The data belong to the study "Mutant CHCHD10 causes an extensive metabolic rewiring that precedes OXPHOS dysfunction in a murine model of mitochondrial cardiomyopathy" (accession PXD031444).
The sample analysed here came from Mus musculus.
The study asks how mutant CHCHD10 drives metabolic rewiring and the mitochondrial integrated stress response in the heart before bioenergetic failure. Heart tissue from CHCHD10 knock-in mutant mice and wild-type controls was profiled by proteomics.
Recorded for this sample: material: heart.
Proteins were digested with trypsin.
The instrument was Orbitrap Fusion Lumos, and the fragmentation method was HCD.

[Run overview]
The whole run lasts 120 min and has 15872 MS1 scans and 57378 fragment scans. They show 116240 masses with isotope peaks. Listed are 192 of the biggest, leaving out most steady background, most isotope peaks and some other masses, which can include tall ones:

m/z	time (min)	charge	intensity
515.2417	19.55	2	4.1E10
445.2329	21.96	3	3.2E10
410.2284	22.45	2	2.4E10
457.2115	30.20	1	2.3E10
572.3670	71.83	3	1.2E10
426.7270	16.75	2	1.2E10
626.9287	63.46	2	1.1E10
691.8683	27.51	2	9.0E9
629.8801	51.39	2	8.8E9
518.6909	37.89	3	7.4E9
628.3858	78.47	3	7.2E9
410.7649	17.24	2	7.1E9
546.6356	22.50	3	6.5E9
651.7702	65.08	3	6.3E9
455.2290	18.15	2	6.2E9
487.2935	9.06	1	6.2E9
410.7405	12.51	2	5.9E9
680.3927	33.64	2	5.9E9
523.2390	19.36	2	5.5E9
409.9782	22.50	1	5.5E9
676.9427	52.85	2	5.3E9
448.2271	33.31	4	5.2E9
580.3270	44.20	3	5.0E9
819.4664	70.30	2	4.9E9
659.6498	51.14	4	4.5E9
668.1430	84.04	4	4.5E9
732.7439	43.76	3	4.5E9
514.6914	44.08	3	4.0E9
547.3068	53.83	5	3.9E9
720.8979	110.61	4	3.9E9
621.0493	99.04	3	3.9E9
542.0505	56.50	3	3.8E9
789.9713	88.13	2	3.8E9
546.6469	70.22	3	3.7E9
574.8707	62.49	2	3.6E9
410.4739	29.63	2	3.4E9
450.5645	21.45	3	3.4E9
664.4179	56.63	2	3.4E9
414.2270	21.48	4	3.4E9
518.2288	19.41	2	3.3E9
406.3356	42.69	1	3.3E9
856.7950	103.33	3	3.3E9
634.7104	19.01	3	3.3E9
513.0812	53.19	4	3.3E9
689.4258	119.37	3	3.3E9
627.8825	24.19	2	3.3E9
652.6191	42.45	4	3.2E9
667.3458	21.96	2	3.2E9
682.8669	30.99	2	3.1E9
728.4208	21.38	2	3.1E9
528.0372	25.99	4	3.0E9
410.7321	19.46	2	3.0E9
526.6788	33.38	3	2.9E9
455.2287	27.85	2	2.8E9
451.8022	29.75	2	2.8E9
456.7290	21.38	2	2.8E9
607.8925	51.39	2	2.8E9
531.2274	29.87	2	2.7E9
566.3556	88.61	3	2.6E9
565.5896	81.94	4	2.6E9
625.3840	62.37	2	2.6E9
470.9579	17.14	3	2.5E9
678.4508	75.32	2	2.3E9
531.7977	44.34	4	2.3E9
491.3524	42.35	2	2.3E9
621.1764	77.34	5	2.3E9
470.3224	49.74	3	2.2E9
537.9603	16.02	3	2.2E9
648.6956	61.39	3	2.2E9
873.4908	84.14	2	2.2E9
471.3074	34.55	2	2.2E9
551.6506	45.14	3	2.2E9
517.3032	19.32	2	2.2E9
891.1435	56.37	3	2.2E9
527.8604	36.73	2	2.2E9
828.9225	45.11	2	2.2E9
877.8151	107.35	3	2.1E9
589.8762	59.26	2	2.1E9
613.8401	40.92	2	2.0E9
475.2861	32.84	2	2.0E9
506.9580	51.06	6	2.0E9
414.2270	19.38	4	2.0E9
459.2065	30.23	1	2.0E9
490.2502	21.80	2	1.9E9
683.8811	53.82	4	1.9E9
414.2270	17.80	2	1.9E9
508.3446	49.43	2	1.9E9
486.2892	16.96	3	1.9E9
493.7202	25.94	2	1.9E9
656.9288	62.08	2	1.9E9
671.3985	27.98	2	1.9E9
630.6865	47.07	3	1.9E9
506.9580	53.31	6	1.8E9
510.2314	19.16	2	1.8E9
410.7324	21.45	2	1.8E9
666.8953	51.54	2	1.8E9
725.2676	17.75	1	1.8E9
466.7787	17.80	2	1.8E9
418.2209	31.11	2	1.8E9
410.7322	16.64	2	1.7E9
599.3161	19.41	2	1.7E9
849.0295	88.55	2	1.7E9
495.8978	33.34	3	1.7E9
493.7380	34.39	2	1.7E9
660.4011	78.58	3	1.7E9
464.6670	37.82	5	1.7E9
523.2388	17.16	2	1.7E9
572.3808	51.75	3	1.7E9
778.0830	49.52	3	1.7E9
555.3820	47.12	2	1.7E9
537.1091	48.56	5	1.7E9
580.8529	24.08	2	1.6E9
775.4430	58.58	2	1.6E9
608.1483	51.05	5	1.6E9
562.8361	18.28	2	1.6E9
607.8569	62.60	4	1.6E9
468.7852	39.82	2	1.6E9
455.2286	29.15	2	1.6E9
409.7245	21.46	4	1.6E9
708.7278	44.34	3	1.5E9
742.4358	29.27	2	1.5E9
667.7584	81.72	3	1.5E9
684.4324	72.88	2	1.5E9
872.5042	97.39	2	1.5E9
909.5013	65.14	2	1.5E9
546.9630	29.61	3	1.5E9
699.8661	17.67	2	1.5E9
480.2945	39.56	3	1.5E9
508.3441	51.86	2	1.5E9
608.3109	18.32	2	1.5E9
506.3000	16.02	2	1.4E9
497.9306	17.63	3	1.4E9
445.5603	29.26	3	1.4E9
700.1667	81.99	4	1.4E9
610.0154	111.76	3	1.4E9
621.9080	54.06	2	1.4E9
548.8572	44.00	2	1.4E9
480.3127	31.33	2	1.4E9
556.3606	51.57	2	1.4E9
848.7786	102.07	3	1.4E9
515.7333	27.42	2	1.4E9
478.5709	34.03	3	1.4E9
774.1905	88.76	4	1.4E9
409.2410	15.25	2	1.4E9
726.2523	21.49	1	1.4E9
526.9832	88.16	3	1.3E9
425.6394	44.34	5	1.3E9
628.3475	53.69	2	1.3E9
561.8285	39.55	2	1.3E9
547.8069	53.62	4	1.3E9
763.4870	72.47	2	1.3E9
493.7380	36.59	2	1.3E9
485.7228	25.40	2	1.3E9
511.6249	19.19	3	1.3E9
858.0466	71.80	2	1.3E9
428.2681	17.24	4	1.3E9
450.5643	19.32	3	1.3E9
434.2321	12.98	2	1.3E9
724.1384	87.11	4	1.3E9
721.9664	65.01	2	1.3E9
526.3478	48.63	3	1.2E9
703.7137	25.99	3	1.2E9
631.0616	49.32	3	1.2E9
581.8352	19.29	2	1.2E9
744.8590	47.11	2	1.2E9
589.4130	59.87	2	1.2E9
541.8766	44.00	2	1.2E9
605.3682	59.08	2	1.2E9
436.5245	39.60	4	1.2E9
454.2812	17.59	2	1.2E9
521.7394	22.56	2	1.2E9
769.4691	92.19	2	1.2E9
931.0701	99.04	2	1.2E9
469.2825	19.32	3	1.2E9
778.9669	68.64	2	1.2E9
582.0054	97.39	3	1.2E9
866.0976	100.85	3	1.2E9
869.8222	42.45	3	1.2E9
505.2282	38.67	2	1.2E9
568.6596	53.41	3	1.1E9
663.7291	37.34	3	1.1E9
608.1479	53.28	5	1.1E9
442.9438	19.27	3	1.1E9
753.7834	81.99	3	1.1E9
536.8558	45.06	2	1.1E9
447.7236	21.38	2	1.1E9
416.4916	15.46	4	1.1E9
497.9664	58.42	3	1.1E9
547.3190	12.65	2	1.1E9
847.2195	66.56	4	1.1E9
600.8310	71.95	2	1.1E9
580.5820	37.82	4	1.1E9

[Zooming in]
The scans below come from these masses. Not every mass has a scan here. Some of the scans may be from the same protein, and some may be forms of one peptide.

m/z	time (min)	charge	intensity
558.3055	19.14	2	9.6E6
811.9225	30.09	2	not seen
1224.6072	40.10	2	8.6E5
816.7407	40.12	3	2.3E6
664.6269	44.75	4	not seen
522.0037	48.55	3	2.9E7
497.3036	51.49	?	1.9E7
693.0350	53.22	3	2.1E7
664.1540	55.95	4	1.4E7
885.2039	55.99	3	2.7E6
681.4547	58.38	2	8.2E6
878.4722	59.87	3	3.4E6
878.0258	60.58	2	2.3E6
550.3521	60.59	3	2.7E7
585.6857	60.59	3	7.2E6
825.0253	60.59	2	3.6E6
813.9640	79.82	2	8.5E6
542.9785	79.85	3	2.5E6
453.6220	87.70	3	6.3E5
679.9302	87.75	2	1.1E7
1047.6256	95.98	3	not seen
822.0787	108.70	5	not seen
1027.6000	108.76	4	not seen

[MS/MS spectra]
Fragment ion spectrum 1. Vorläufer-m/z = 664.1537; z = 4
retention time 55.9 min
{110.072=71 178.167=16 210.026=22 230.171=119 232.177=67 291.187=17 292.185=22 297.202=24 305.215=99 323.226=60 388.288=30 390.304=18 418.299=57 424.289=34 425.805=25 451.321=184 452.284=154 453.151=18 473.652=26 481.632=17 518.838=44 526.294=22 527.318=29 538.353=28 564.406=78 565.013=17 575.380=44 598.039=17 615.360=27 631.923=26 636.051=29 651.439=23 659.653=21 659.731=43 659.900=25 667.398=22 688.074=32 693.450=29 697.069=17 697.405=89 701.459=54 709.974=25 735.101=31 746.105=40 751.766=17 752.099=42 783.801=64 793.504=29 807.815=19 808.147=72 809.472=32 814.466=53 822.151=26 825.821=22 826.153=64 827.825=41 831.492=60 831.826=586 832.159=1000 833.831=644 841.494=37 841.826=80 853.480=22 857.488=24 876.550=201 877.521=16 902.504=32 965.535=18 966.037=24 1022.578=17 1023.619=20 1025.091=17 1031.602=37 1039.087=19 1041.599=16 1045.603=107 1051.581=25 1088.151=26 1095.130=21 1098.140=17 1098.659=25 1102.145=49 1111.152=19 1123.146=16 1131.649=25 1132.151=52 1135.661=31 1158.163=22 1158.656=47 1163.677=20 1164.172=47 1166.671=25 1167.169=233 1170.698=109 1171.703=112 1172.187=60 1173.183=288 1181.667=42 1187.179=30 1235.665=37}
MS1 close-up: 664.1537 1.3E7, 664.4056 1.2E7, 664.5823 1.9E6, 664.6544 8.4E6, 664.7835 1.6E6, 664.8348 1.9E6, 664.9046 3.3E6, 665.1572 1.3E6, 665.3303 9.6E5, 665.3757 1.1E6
Top candidate: [TMTpro]-LK[TMTpro]GELLRPSPTC[Carbamidomethyl]EIK[TMTpro]
Confidence in the match: 0.99
Not ruled out: none close
Marked peaks:
m/z 451.32: y1
m/z 564.41: y2
m/z 693.45: y3
m/z 853.48: y4
m/z 1051.58: y6
m/z 526.29: y6 2+
m/z 1235.67: y8
m/z 809.47: y11 2+
m/z 902.50: y13 2+
m/z 746.11: y14 3+
m/z 418.30: b1
m/z 425.81: b2 2+
m/z 518.84: b4 2+
m/z 575.38: b5 2+
m/z 631.92: b6 2+
m/z 709.97: b7 2+
m/z 473.65: b7 3+
m/z 1045.60: b13 2+
m/z 697.41: b13 3+
m/z 1102.15: b14 2+
m/z 735.10: b14 3+
m/z 701.46: b7-NH3 2+
m/z 793.50: b9-NH3 2+
m/z 390.30: a1
m/z 659.65: precursor-H2O 4+
m/z 659.90: precursor-NH3 4+
m/z 305.22: tag ion

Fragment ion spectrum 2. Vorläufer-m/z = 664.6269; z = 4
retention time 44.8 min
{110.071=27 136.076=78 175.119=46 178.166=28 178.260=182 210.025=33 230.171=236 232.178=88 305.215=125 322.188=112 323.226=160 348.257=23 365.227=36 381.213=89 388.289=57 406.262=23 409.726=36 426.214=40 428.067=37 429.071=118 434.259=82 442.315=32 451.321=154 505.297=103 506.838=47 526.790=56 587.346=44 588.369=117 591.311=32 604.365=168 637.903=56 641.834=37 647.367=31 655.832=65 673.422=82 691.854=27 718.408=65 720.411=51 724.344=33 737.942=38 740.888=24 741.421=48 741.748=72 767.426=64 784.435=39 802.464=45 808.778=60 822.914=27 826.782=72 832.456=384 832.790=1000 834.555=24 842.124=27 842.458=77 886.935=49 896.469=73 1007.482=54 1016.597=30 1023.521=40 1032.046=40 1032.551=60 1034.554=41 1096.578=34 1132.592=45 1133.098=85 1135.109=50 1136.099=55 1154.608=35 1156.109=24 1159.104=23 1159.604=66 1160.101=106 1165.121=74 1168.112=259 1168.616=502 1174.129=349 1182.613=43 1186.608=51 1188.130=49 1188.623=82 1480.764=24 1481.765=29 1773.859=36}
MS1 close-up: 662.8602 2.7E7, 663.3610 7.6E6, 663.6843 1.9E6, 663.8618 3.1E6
Top candidate: [TMTpro]-EAVYEREEAVYEK[TMTpro]K[TMTpro]
Confidence in the match: 0.99
Not ruled out: none close
Marked peaks:
m/z 451.32: y1
m/z 442.32: y2 2+
m/z 506.84: y3 2+
m/z 588.37: y4 2+
m/z 637.90: y5 2+
m/z 673.42: y6 2+
m/z 737.94: y7 2+
m/z 802.46: y8 2+
m/z 587.35: y9 3+
m/z 741.42: y13 3+
m/z 434.26: b1
m/z 505.30: b2
m/z 604.37: b3
m/z 767.43: b4
m/z 896.47: b5
m/z 526.79: b6 2+
m/z 591.31: b7 2+
m/z 655.83: b8 2+
m/z 1480.76: b10
m/z 740.89: b10 2+
m/z 886.94: b12 2+
m/z 1034.55: b6-H2O
m/z 406.26: a1
m/z 136.08: immonium Y
m/z 305.22: tag ion
m/z 1481.77: b10 13C

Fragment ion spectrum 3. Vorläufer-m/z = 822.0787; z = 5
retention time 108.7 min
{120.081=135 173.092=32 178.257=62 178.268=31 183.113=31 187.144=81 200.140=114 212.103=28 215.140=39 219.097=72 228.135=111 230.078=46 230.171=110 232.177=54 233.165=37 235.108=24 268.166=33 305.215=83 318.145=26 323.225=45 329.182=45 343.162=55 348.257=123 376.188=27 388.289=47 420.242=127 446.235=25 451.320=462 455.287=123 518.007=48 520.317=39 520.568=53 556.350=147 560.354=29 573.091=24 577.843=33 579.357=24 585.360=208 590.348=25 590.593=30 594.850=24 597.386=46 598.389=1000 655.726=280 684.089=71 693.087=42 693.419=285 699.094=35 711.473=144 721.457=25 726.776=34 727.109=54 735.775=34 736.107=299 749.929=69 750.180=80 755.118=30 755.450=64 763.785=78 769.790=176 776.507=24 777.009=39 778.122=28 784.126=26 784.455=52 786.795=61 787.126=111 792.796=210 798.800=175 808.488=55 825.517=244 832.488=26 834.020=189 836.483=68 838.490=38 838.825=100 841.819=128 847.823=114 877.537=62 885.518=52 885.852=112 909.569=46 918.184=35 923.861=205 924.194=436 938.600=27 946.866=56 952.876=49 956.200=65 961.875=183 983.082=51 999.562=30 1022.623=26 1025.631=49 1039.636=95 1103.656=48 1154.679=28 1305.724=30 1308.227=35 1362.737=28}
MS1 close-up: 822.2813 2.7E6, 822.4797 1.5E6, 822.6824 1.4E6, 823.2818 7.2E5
Top candidate: [TMTpro]-DGK[TMTpro]PLK[TMTpro]DSPNIQTSFLDNIATLNIFK[TMTpro]
Confidence in the match: 0.99
Not ruled out: none close
Marked peaks:
m/z 451.32: y1
m/z 598.39: y2
m/z 711.47: y3
m/z 825.52: y4
m/z 938.60: y5
m/z 420.24: b1
m/z 909.57: b3
m/z 455.29: b3 2+
m/z 560.35: b5 2+
m/z 776.51: b6 2+
m/z 518.01: b6 3+
m/z 834.02: b7 2+
m/z 556.35: b7 3+
m/z 877.54: b8 2+
m/z 585.36: b8 3+
m/z 983.08: b10 2+
m/z 655.73: b10 3+
m/z 693.42: b11 3+
m/z 1103.66: b12 2+
m/z 736.11: b12 3+
m/z 769.79: b13 3+
m/z 798.80: b14 3+
m/z 847.82: b15 3+
m/z 885.52: b16 3+
m/z 923.86: b17 3+
m/z 961.88: b18 3+
m/z 999.56: b19 3+
m/z 808.49: y4-NH3
m/z 1022.62: y6-NH3
m/z 173.09: int AT
m/z 187.14: int TL-CO
m/z 200.14: int NI-CO
m/z 212.10: int PN
m/z 215.14: int TL
m/z 228.14: int NI
m/z 230.08: int DN
m/z 235.11: int SF
m/z 329.18: int TLN
m/z 343.16: int LDN
m/z 376.19: int FLD
m/z 120.08: immonium F
m/z 305.22: tag ion
m/z 777.01: b6 2+ 13C
m/z 885.85: b16 3+ 13C
m/z 924.19: b17 3+ 13C

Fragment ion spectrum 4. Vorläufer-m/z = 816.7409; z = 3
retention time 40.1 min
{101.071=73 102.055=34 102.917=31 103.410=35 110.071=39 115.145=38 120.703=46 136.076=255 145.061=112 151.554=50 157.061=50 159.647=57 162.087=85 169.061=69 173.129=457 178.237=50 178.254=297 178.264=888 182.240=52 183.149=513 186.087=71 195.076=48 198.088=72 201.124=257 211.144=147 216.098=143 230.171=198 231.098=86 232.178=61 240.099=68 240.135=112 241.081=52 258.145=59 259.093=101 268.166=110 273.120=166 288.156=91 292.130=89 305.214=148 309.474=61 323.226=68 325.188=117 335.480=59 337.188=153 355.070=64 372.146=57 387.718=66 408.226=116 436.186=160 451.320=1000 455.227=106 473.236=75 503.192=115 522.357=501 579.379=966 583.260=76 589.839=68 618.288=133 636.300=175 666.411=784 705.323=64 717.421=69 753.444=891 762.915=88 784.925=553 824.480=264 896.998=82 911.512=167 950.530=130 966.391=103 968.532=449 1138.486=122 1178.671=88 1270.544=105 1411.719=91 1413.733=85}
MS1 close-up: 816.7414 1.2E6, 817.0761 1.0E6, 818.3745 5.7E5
Top candidate: SLSGQYSC[Carbamidomethyl]TATNPIGSASSGAK[TMTpro]
Confidence in the match: 0.99
Not ruled out: none close
Marked peaks:
m/z 451.32: y1
m/z 522.36: y2
m/z 579.38: y3
m/z 666.41: y4
m/z 753.44: y5
m/z 824.48: y6
m/z 911.51: y7
m/z 968.53: y8
m/z 1178.67: y10
m/z 589.84: y10 2+
m/z 201.12: b2
m/z 288.16: b3
m/z 473.24: b5
m/z 636.30: b6
m/z 1270.54: b12
m/z 950.53: y8-H2O
m/z 455.23: b5-H2O
m/z 618.29: b6-H2O
m/z 705.32: b7-H2O
m/z 966.39: b9-H2O
m/z 1138.49: b11-H2O
m/z 173.13: a2
m/z 145.06: int SG
m/z 183.15: int PI-CO
m/z 186.09: int GQ
m/z 198.09: int TN-H2O
m/z 211.14: int PI
m/z 216.10: int TN
m/z 240.14: int LSG-H2O
m/z 258.15: int LSG
m/z 268.17: int PIG
m/z 273.12: int SGQ
m/z 292.13: int QY
m/z 325.19: int NPI
m/z 436.19: int SGQY
m/z 101.07: immonium Q
m/z 136.08: immonium Y
m/z 305.21: tag ion

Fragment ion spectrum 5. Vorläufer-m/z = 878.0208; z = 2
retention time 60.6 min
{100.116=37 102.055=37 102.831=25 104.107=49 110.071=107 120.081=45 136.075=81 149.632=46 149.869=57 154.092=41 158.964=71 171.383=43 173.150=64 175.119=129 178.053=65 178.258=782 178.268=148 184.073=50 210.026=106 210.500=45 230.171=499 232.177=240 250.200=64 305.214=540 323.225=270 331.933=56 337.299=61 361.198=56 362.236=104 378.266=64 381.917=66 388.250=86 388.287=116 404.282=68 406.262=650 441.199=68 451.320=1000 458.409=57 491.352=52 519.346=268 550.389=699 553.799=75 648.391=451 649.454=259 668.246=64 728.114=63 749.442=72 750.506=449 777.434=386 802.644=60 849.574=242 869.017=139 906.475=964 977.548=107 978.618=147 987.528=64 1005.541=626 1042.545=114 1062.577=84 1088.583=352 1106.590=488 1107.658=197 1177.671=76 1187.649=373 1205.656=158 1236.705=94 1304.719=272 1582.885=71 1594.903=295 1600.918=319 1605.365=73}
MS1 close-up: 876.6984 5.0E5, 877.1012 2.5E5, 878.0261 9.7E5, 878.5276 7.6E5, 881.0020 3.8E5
Top candidate: [TMTpro]-TLEEEVTVVK[TMTpro]
Confidence in the match: 0.90
Not ruled out: none close
Marked peaks:
m/z 451.32: y1
m/z 550.39: y2
m/z 649.45: y3
m/z 750.51: y4
m/z 849.57: y5
m/z 978.62: y6
m/z 1107.66: y7
m/z 1236.71: y8
m/z 406.26: b1
m/z 519.35: b2
m/z 648.39: b3
m/z 777.43: b4
m/z 906.48: b5
m/z 1005.54: b6
m/z 1106.59: b7
m/z 1205.66: b8
m/z 1304.72: b9
m/z 987.53: b6-H2O
m/z 1088.58: b7-H2O
m/z 1187.65: b8-H2O
m/z 378.27: a1
m/z 491.35: a2
m/z 749.44: a4
m/z 977.55: a6
m/z 1177.67: a8
m/z 869.02: precursor-H2O 2+
m/z 102.06: immonium E
m/z 305.21: tag ion

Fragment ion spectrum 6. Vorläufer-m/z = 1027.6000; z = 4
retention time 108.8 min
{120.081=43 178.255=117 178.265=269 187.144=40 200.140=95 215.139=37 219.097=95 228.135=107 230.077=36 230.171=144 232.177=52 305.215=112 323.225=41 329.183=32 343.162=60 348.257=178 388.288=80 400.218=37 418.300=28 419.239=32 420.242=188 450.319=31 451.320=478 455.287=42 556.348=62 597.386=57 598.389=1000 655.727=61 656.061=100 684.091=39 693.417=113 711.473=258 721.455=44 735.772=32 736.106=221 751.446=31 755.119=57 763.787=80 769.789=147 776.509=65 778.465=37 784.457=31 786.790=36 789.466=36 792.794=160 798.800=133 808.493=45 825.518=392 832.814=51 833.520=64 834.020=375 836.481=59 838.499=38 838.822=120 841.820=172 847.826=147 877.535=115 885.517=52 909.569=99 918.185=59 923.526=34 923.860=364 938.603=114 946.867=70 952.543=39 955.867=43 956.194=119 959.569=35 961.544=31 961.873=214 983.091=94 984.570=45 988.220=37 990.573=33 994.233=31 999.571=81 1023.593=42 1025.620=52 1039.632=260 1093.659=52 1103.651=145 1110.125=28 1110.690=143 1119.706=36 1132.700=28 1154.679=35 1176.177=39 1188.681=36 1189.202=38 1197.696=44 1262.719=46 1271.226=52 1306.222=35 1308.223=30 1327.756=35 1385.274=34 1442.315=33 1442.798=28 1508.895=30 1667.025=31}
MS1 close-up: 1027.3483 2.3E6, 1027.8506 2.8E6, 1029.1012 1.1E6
Top candidate: [TMTpro]-DGK[TMTpro]PLK[TMTpro]DSPNIQTSFLDNIATLNIFK[TMTpro] via the M+1 peak
Confidence in the match: 0.95
Not ruled out: none close
Marked peaks:
m/z 451.32: y1
m/z 598.39: y2
m/z 711.47: y3
m/z 825.52: y4
m/z 938.60: y5
m/z 1110.69: y7
m/z 420.24: b1
m/z 909.57: b3
m/z 455.29: b3 2+
m/z 1119.71: b5
m/z 776.51: b6 2+
m/z 1667.03: b7
m/z 834.02: b7 2+
m/z 556.35: b7 3+
m/z 877.54: b8 2+
m/z 983.09: b10 2+
m/z 655.73: b10 3+
m/z 693.42: b11 3+
m/z 1103.65: b12 2+
m/z 736.11: b12 3+
m/z 769.79: b13 3+
m/z 1197.70: b14 2+
m/z 798.80: b14 3+
m/z 1271.23: b15 2+
m/z 847.83: b15 3+
m/z 1327.76: b16 2+
m/z 885.52: b16 3+
m/z 1385.27: b17 2+
m/z 923.86: b17 3+
m/z 1442.32: b18 2+
m/z 961.87: b18 3+
m/z 999.57: b19 3+
m/z 808.49: y4-NH3
m/z 1093.66: y7-NH3
m/z 1188.68: b14-H2O 2+
m/z 1262.72: b15-NH3 2+
m/z 187.14: int TL-CO
m/z 200.14: int NI-CO
m/z 215.14: int TL
m/z 228.14: int NI
m/z 230.08: int DN
m/z 329.18: int TLN
m/z 343.16: int LDN
m/z 400.22: int NIAT
m/z 120.08: immonium F
m/z 305.22: tag ion
m/z 656.06: b10 3+ 13C

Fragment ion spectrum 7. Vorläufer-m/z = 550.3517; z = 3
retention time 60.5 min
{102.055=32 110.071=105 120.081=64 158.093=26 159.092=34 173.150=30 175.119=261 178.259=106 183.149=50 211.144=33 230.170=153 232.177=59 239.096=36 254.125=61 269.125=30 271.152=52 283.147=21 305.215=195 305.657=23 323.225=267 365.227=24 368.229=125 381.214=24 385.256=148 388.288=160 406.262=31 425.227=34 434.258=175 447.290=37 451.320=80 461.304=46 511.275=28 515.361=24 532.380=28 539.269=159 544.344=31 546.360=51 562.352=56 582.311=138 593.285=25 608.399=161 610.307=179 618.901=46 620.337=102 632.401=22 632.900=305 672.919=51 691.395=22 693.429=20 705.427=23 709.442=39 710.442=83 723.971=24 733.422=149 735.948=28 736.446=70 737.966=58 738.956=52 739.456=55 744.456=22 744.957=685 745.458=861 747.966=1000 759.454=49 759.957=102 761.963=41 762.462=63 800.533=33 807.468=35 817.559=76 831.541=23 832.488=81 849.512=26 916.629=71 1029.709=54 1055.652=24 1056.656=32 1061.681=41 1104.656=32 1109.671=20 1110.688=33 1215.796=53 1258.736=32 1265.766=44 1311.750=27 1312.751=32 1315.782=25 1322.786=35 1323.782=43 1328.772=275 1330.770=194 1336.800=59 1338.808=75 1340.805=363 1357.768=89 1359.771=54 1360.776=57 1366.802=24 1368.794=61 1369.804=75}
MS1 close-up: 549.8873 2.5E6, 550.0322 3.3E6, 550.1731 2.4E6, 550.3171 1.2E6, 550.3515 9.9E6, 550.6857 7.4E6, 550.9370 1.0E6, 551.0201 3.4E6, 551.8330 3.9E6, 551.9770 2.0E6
Top candidate: [TMTpro]-EWLVK[TMTpro]PIR
Confidence in the match: 0.99
Not ruled out: none close
Marked peaks:
m/z 175.12: y1
m/z 385.26: y3
m/z 817.56: y4
m/z 916.63: y5
m/z 1029.71: y6
m/z 515.36: y6 2+
m/z 1215.80: y7
m/z 608.40: y7 2+
m/z 434.26: b1
m/z 620.34: b2
m/z 733.42: b3
m/z 832.49: b4
m/z 632.90: b5 2+
m/z 737.97: b7 2+
m/z 158.09: y1-NH3
m/z 368.23: y3-NH3
m/z 800.53: y4-NH3
m/z 672.92: b6-NH3 2+
m/z 406.26: a1
m/z 705.43: a3
m/z 544.34: precursor-H2O 3+
m/z 831.54: int WLVK[TMTpro]
m/z 102.06: immonium E
m/z 159.09: immonium W
m/z 305.22: tag ion

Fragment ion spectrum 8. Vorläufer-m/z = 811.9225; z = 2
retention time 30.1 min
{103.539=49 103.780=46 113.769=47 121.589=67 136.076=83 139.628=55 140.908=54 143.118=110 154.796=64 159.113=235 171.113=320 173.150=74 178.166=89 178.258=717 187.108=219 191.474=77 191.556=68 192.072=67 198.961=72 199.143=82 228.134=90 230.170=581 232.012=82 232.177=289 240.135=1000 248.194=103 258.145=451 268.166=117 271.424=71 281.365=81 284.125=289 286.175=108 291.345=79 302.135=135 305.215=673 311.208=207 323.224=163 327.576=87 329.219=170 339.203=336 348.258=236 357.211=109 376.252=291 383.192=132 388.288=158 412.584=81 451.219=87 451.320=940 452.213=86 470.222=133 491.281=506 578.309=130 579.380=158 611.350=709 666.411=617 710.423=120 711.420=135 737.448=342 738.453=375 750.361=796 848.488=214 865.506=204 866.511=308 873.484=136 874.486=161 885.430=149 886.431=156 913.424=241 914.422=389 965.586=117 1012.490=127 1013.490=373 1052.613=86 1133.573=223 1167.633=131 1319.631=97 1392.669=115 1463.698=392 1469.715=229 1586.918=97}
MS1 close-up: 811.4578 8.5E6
Top candidate: [TMTpro]-ADSGDYVC[Carbamidomethyl]K[TMTpro]
Confidence in the match: 0.99
Not ruled out: none close
Marked peaks:
m/z 451.32: y1
m/z 611.35: y2
m/z 710.42: y3
m/z 873.48: y4
m/z 376.25: b1
m/z 491.28: b2
m/z 578.31: b3
m/z 750.36: b5
m/z 913.42: b6
m/z 1012.49: b7
m/z 348.26: a1
m/z 885.43: a6
m/z 136.08: immonium Y
m/z 305.22: tag ion
m/z 886.43: a6 13C

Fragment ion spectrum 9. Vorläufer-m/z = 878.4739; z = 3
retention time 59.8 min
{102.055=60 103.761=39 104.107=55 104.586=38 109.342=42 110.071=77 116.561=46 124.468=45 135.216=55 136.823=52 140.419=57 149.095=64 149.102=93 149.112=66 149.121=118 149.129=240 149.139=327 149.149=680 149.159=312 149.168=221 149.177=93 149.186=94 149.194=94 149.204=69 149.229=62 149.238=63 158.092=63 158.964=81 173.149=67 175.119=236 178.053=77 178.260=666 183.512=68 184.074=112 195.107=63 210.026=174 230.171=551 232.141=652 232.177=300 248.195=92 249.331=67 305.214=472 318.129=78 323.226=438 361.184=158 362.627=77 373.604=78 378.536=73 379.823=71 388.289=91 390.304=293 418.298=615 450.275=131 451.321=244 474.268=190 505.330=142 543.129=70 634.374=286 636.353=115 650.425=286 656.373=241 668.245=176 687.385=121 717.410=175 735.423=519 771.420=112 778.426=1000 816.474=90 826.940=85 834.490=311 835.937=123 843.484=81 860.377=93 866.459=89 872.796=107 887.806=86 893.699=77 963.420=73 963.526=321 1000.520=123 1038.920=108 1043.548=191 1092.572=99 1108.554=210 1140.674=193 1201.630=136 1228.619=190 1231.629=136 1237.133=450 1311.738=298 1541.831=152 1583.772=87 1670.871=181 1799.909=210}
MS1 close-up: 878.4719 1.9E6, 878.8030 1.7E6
Top candidate: [TMTpro]-LSETVEETEGNSFK[TMTpro]LEGR
Confidence in the match: 0.99
Not ruled out: none close
Marked peaks:
m/z 175.12: y1
m/z 232.14: y2
m/z 361.18: y3
m/z 474.27: y4
m/z 1140.67: y7
m/z 1311.74: y9
m/z 656.37: y9 2+
m/z 1541.83: y11
m/z 771.42: y11 2+
m/z 1670.87: y12
m/z 835.94: y12 2+
m/z 1799.91: y13
m/z 1000.52: y15 2+
m/z 1108.55: y17 2+
m/z 418.30: b1
m/z 505.33: b2
m/z 634.37: b3
m/z 735.42: b4
m/z 834.49: b5
m/z 963.53: b6
m/z 1092.57: b7
m/z 1201.63: b16 2+
m/z 158.09: y1-NH3
m/z 826.94: y12-H2O 2+
m/z 717.41: b4-H2O
m/z 816.47: b5-H2O
m/z 390.30: a1
m/z 872.80: precursor-NH3 3+
m/z 318.13: int SET
m/z 102.06: immonium E
m/z 305.21: tag ion

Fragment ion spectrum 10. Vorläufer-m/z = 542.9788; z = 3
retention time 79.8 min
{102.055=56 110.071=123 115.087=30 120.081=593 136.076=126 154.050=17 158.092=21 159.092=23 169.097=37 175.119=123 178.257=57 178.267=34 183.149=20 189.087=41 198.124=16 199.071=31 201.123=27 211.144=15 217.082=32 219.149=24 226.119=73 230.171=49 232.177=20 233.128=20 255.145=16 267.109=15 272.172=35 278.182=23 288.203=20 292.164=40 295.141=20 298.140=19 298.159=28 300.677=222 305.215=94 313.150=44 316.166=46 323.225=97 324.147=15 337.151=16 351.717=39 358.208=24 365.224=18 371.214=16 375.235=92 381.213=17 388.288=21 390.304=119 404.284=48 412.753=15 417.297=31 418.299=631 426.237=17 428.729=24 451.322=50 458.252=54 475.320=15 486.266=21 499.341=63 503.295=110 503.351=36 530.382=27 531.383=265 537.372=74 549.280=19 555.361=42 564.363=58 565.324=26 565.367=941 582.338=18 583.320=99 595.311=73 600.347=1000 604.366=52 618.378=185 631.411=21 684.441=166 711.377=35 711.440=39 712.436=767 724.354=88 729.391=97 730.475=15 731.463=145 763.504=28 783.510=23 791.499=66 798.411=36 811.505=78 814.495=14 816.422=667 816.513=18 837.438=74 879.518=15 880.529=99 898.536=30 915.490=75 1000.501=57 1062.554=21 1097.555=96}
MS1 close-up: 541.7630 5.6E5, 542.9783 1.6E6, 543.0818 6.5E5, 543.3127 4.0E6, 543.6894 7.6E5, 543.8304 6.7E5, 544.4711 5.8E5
Top candidate: [TMTpro]-LFFVSEPQSIR
Confidence in the match: 0.99
Not ruled out: none close
Marked peaks:
m/z 175.12: y1
m/z 288.20: y2
m/z 375.24: y3
m/z 503.30: y4
m/z 600.35: y5
m/z 300.68: y5 2+
m/z 729.39: y6
m/z 816.42: y7
m/z 915.49: y8
m/z 458.25: y8 2+
m/z 1062.55: y9
m/z 418.30: b1
m/z 565.37: b2
m/z 712.44: b3
m/z 811.51: b4
m/z 898.54: b5
m/z 158.09: y1-NH3
m/z 358.21: y3-NH3
m/z 486.27: y4-NH3
m/z 582.34: y5-H2O
m/z 583.32: y5-NH3
m/z 292.16: y5-NH3 2+
m/z 711.38: y6-H2O
m/z 798.41: y7-H2O
m/z 880.53: b5-H2O
m/z 390.30: a1
m/z 537.37: a2
m/z 684.44: a3
m/z 783.51: a4
m/z 189.09: int SE-CO
m/z 198.12: int PQ-CO
m/z 199.07: int SE-H2O
m/z 201.12: int SI
m/z 217.08: int SE
m/z 226.12: int PQ
m/z 295.14: int PQS-H2O
m/z 313.15: int PQS
m/z 426.24: int PQSI
m/z 102.06: immonium E
m/z 120.08: immonium F
m/z 305.22: tag ion

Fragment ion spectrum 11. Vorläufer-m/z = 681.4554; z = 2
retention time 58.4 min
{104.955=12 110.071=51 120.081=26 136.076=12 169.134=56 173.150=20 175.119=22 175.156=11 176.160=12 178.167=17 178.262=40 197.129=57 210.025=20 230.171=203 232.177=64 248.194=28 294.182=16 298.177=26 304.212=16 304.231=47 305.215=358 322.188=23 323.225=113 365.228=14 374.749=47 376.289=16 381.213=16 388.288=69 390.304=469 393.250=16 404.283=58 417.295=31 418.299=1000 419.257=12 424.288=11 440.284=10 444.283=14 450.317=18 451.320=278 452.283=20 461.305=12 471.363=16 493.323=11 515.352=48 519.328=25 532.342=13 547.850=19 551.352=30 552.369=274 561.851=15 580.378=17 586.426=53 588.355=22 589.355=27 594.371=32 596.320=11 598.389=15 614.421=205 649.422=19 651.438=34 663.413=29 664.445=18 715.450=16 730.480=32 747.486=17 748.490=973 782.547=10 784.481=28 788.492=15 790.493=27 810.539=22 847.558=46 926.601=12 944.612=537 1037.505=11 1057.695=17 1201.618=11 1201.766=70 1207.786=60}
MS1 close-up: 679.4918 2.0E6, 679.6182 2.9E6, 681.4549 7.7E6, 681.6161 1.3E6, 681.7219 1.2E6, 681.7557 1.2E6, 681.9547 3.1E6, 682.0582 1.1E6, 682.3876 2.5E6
Top candidate: [TMTpro]-IPVPVTK[TMTpro]
Confidence in the match: 0.99
Not ruled out: none close
Marked peaks:
m/z 451.32: y1
m/z 552.37: y2
m/z 651.44: y3
m/z 748.49: y4
m/z 374.75: y4 2+
m/z 847.56: y5
m/z 944.61: y6
m/z 418.30: b1
m/z 515.35: b2
m/z 614.42: b3
m/z 810.54: b5
m/z 730.48: y4-H2O
m/z 926.60: y6-H2O
m/z 390.30: a1
m/z 586.43: a3
m/z 782.55: a5
m/z 169.13: int PV-CO
m/z 197.13: int PV
m/z 294.18: int PVP
m/z 298.18: int PVT
m/z 393.25: int PVPV
m/z 305.22: tag ion

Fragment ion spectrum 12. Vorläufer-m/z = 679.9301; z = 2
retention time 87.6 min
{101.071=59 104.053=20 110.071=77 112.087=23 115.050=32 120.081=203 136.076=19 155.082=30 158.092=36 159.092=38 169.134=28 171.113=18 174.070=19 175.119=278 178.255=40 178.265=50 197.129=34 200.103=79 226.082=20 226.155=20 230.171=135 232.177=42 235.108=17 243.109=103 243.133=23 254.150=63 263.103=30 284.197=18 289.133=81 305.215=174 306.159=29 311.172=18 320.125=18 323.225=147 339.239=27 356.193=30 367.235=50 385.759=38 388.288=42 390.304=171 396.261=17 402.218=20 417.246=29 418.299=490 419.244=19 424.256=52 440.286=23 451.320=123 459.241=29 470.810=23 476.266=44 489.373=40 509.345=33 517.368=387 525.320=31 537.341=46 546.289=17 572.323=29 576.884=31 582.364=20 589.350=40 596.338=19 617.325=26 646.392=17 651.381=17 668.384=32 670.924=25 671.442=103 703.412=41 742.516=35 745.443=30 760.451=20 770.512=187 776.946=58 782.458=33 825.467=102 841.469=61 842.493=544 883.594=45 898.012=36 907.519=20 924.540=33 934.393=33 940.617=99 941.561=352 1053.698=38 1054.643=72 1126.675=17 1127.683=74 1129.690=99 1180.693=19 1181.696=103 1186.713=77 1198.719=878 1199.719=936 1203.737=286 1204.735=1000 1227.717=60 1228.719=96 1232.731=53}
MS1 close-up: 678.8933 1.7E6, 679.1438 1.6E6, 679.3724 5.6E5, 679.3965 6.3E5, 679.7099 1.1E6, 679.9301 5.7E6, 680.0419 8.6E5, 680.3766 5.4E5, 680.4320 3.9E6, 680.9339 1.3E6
Top candidate: [TMTpro]-IVPGVIGLMR
Confidence in the match: 0.99
Not ruled out: none close
Marked peaks:
m/z 175.12: y1
m/z 306.16: y2
m/z 419.24: y3
m/z 476.27: y4
m/z 589.35: y5
m/z 745.44: y7
m/z 842.49: y8
m/z 941.56: y9
m/z 418.30: b1
m/z 517.37: b2
m/z 671.44: b4
m/z 770.51: b5
m/z 883.59: b6
m/z 940.62: b7
m/z 1053.70: b8
m/z 158.09: y1-NH3
m/z 289.13: y2-NH3
m/z 402.22: y3-NH3
m/z 459.24: y4-NH3
m/z 572.32: y5-NH3
m/z 825.47: y8-NH3
m/z 924.54: y9-NH3
m/z 390.30: a1
m/z 489.37: a2
m/z 742.52: a5
m/z 670.92: precursor-H2O 2+
m/z 254.15: int VPG
m/z 284.20: int IGL
m/z 367.24: int PGVI
m/z 424.26: int PGVIG
m/z 537.34: int PGVIGL
m/z 104.05: immonium M
m/z 112.09: immonium R-NH3
m/z 305.22: tag ion

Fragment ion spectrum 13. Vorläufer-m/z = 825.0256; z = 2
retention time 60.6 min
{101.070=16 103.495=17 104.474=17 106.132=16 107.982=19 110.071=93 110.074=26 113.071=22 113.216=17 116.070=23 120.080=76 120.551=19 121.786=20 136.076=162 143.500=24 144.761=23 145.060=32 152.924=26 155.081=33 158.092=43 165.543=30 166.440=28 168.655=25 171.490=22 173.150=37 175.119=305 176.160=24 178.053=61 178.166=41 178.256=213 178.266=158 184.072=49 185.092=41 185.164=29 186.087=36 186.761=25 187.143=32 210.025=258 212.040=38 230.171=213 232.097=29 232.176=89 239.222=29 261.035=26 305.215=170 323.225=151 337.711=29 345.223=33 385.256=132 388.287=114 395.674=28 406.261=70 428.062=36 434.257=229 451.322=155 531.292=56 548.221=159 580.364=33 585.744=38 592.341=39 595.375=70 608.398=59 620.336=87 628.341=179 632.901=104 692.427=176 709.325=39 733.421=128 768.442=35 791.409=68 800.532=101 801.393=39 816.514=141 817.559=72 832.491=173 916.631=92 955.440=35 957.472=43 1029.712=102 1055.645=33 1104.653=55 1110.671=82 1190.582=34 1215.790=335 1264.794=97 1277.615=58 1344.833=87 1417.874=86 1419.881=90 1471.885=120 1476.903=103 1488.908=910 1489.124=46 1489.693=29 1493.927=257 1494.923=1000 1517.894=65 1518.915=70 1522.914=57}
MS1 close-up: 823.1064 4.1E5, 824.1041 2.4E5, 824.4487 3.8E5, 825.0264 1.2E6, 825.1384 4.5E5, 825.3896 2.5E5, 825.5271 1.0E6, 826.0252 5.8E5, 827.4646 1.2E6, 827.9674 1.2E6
The same neutral mass as scan 7, at another charge and at about the same time. Recurring here: that scan's b5 2+, y1, y3, y4, y5, y6, y7 and y7 2+.
Top candidate: [TMTpro]-EWLVK[TMTpro]PIR
Confidence in the match: 0.99
Not ruled out: none close
Marked peaks:
m/z 175.12: y1
m/z 385.26: y3
m/z 817.56: y4
m/z 916.63: y5
m/z 1029.71: y6
m/z 1215.79: y7
m/z 608.40: y7 2+
m/z 434.26: b1
m/z 620.34: b2
m/z 733.42: b3
m/z 832.49: b4
m/z 1264.79: b5
m/z 632.90: b5 2+
m/z 158.09: y1-NH3
m/z 800.53: y4-NH3
m/z 406.26: a1
m/z 592.34: a2
m/z 816.51: precursor-NH3 2+
m/z 305.22: tag ion

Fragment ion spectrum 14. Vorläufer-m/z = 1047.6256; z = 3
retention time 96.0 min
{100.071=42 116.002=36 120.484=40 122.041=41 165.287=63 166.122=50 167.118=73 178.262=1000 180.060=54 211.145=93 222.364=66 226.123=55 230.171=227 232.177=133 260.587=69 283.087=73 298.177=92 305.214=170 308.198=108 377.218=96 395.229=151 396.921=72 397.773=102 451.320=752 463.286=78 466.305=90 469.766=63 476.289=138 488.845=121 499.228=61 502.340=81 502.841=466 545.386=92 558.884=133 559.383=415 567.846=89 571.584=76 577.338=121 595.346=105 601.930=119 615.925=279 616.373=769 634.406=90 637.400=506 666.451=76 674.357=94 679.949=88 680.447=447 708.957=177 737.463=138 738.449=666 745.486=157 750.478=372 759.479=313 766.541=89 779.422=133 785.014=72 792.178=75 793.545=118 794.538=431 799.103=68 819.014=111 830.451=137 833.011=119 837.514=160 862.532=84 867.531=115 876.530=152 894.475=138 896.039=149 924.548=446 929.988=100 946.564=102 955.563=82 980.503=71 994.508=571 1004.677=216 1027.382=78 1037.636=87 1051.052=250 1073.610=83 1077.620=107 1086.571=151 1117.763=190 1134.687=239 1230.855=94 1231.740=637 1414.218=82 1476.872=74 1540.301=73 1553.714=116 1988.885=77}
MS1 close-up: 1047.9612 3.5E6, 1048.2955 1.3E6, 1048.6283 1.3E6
Top candidate: [TMTpro]-GK[TMTpro]PLILEGTFSGTPPISVTWK[TMTpro]
Confidence in the match: 0.99
Not ruled out: none close
Marked peaks:
m/z 451.32: y1
m/z 637.40: y2
m/z 738.45: y3
m/z 837.51: y4
m/z 924.55: y5
m/z 1037.64: y6
m/z 1134.69: y7
m/z 567.85: y7 2+
m/z 1231.74: y8
m/z 616.37: y8 2+
m/z 794.54: b2
m/z 397.77: b2 2+
m/z 1004.68: b4
m/z 502.84: b4 2+
m/z 1117.76: b5
m/z 559.38: b5 2+
m/z 615.93: b6 2+
m/z 680.45: b7 2+
m/z 708.96: b8 2+
m/z 759.48: b9 2+
m/z 833.01: b10 2+
m/z 876.53: b11 2+
m/z 955.56: b13 2+
m/z 750.48: b9-H2O 2+
m/z 867.53: b11-H2O 2+
m/z 896.04: b12-H2O 2+
m/z 946.56: b13-H2O 2+
m/z 766.54: a2
m/z 211.15: int PL
m/z 298.18: int PIS
m/z 308.20: int PPI
m/z 395.23: int PPIS
m/z 595.35: int PPISVT
m/z 305.21: tag ion

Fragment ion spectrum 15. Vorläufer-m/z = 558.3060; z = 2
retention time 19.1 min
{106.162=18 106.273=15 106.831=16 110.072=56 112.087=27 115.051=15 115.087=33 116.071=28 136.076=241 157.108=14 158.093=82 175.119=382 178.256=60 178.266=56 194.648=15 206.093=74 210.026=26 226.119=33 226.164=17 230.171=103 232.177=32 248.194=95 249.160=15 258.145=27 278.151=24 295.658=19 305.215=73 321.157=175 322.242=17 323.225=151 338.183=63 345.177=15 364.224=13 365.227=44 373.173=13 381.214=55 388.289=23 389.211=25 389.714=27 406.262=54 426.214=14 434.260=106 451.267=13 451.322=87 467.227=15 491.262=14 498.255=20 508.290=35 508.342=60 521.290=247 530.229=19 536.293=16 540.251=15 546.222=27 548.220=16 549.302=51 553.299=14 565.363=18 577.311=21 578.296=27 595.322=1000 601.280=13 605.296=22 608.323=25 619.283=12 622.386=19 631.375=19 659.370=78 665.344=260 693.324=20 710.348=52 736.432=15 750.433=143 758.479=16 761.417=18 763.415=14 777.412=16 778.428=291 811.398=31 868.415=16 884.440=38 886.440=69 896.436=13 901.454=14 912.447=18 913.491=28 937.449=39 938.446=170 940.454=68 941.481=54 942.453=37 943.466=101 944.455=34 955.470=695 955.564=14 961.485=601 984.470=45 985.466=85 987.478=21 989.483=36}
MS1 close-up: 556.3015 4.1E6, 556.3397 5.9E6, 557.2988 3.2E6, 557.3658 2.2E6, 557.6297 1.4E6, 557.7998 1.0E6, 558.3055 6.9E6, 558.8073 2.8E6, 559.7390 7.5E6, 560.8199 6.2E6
Top candidate: [TMTpro]-TDSGLYR
Confidence in the match: 0.99
Not ruled out: none close
Marked peaks:
m/z 175.12: y1
m/z 338.18: y2
m/z 451.27: y3
m/z 508.29: y4
m/z 595.32: y5
m/z 710.35: y6
m/z 406.26: b1
m/z 521.29: b2
m/z 608.32: b3
m/z 665.34: b4
m/z 778.43: b5
m/z 157.11: y1-H2O
m/z 158.09: y1-NH3
m/z 321.16: y2-NH3
m/z 491.26: y4-NH3
m/z 577.31: y5-H2O
m/z 578.30: y5-NH3
m/z 693.32: y6-NH3
m/z 750.43: a5
m/z 549.30: precursor-H2O 2+
m/z 258.15: int SGL
m/z 373.17: int DSGL
m/z 112.09: immonium R-NH3
m/z 136.08: immonium Y
m/z 305.22: tag ion

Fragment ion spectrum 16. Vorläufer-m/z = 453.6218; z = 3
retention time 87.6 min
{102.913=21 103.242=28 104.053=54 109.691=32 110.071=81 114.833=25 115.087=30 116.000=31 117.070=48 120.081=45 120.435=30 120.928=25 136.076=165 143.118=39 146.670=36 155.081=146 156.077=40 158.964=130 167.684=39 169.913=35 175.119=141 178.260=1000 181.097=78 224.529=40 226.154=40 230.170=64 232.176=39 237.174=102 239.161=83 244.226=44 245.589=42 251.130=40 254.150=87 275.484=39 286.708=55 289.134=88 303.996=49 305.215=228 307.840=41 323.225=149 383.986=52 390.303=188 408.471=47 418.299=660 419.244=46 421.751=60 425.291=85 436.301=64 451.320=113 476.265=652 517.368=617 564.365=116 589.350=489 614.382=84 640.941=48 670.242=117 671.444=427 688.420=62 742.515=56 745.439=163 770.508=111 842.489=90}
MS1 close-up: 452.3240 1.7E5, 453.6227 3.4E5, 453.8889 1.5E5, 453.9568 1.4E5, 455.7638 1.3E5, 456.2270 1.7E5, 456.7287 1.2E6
Same neutral mass as scan 12, at another charge and at about the same time. Recurring here: that scan's b4, b5, y1, y3, y4, y5, y7 and y8.
Top candidate: [TMTpro]-IVPGVIGLMR
Confidence in the match: 0.99
Not ruled out: none close
Marked peaks:
m/z 175.12: y1
m/z 419.24: y3
m/z 476.27: y4
m/z 589.35: y5
m/z 688.42: y6
m/z 745.44: y7
m/z 842.49: y8
m/z 421.75: y8 2+
m/z 418.30: b1
m/z 517.37: b2
m/z 671.44: b4
m/z 770.51: b5
m/z 289.13: y2-NH3
m/z 390.30: a1
m/z 742.52: a5
m/z 155.08: int PG
m/z 254.15: int VPG
m/z 104.05: immonium M
m/z 305.22: tag ion

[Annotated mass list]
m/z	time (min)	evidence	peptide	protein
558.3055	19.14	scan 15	[TMTpro]-TDSGLYR	Ttn (or a close relative)
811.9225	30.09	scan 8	[TMTpro]-ADSGDYVC[Carbamidomethyl]K[TMTpro]	Ttn
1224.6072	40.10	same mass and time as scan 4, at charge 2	SLSGQYSC[Carbamidomethyl]TATNPIGSASSGAK[TMTpro]	Ttn
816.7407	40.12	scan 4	SLSGQYSC[Carbamidomethyl]TATNPIGSASSGAK[TMTpro]	Ttn
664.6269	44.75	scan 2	[TMTpro]-EAVYEREEAVYEK[TMTpro]K[TMTpro]	Ttn
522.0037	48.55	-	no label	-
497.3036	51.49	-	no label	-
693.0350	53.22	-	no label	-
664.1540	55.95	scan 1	[TMTpro]-LK[TMTpro]GELLRPSPTC[Carbamidomethyl]EIK[TMTpro]	Ttn
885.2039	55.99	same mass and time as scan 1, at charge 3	[TMTpro]-LK[TMTpro]GELLRPSPTC[Carbamidomethyl]EIK[TMTpro]	Ttn
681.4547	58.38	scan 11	[TMTpro]-IPVPVTK[TMTpro]	Ttn
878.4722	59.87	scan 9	[TMTpro]-LSETVEETEGNSFK[TMTpro]LEGR	Ttn
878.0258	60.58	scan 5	[TMTpro]-TLEEEVTVVK[TMTpro]	Ttn
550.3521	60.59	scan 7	[TMTpro]-EWLVK[TMTpro]PIR	Ttn
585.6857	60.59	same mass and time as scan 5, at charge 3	[TMTpro]-TLEEEVTVVK[TMTpro]	Ttn
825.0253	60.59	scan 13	[TMTpro]-EWLVK[TMTpro]PIR	Ttn
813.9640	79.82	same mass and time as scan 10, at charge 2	[TMTpro]-LFFVSEPQSIR	Ttn
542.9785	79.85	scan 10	[TMTpro]-LFFVSEPQSIR	Ttn
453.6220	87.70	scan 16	[TMTpro]-IVPGVIGLMR	Ttn
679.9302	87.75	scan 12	[TMTpro]-IVPGVIGLMR	Ttn
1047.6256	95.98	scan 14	[TMTpro]-GK[TMTpro]PLILEGTFSGTPPISVTWK[TMTpro]	Ttn
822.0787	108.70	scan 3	[TMTpro]-DGK[TMTpro]PLK[TMTpro]DSPNIQTSFLDNIATLNIFK[TMTpro]	Ttn
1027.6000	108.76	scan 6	[TMTpro]-DGK[TMTpro]PLK[TMTpro]DSPNIQTSFLDNIATLNIFK[TMTpro] via the M+1 peak	Ttn

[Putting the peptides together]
- Scans 1, 2, 3, 4, 5, 6, 7, 8, 9, 10, 11, 12, 13, 14, 15 and 16: 13 peptides of Titin (Ttn, A2ASS6). These scans cover residues 8770-8790, 8981-9006, 9010-9031, 9143-9160, 9299-9307, 9342-9352, 9408-9414, 9941-9954, 10244-10250, 13006-13015, 13047-13056, 13095-13102 and 13220-13234 of its 35213 residues. 1 of the peptides could also come from a close relative.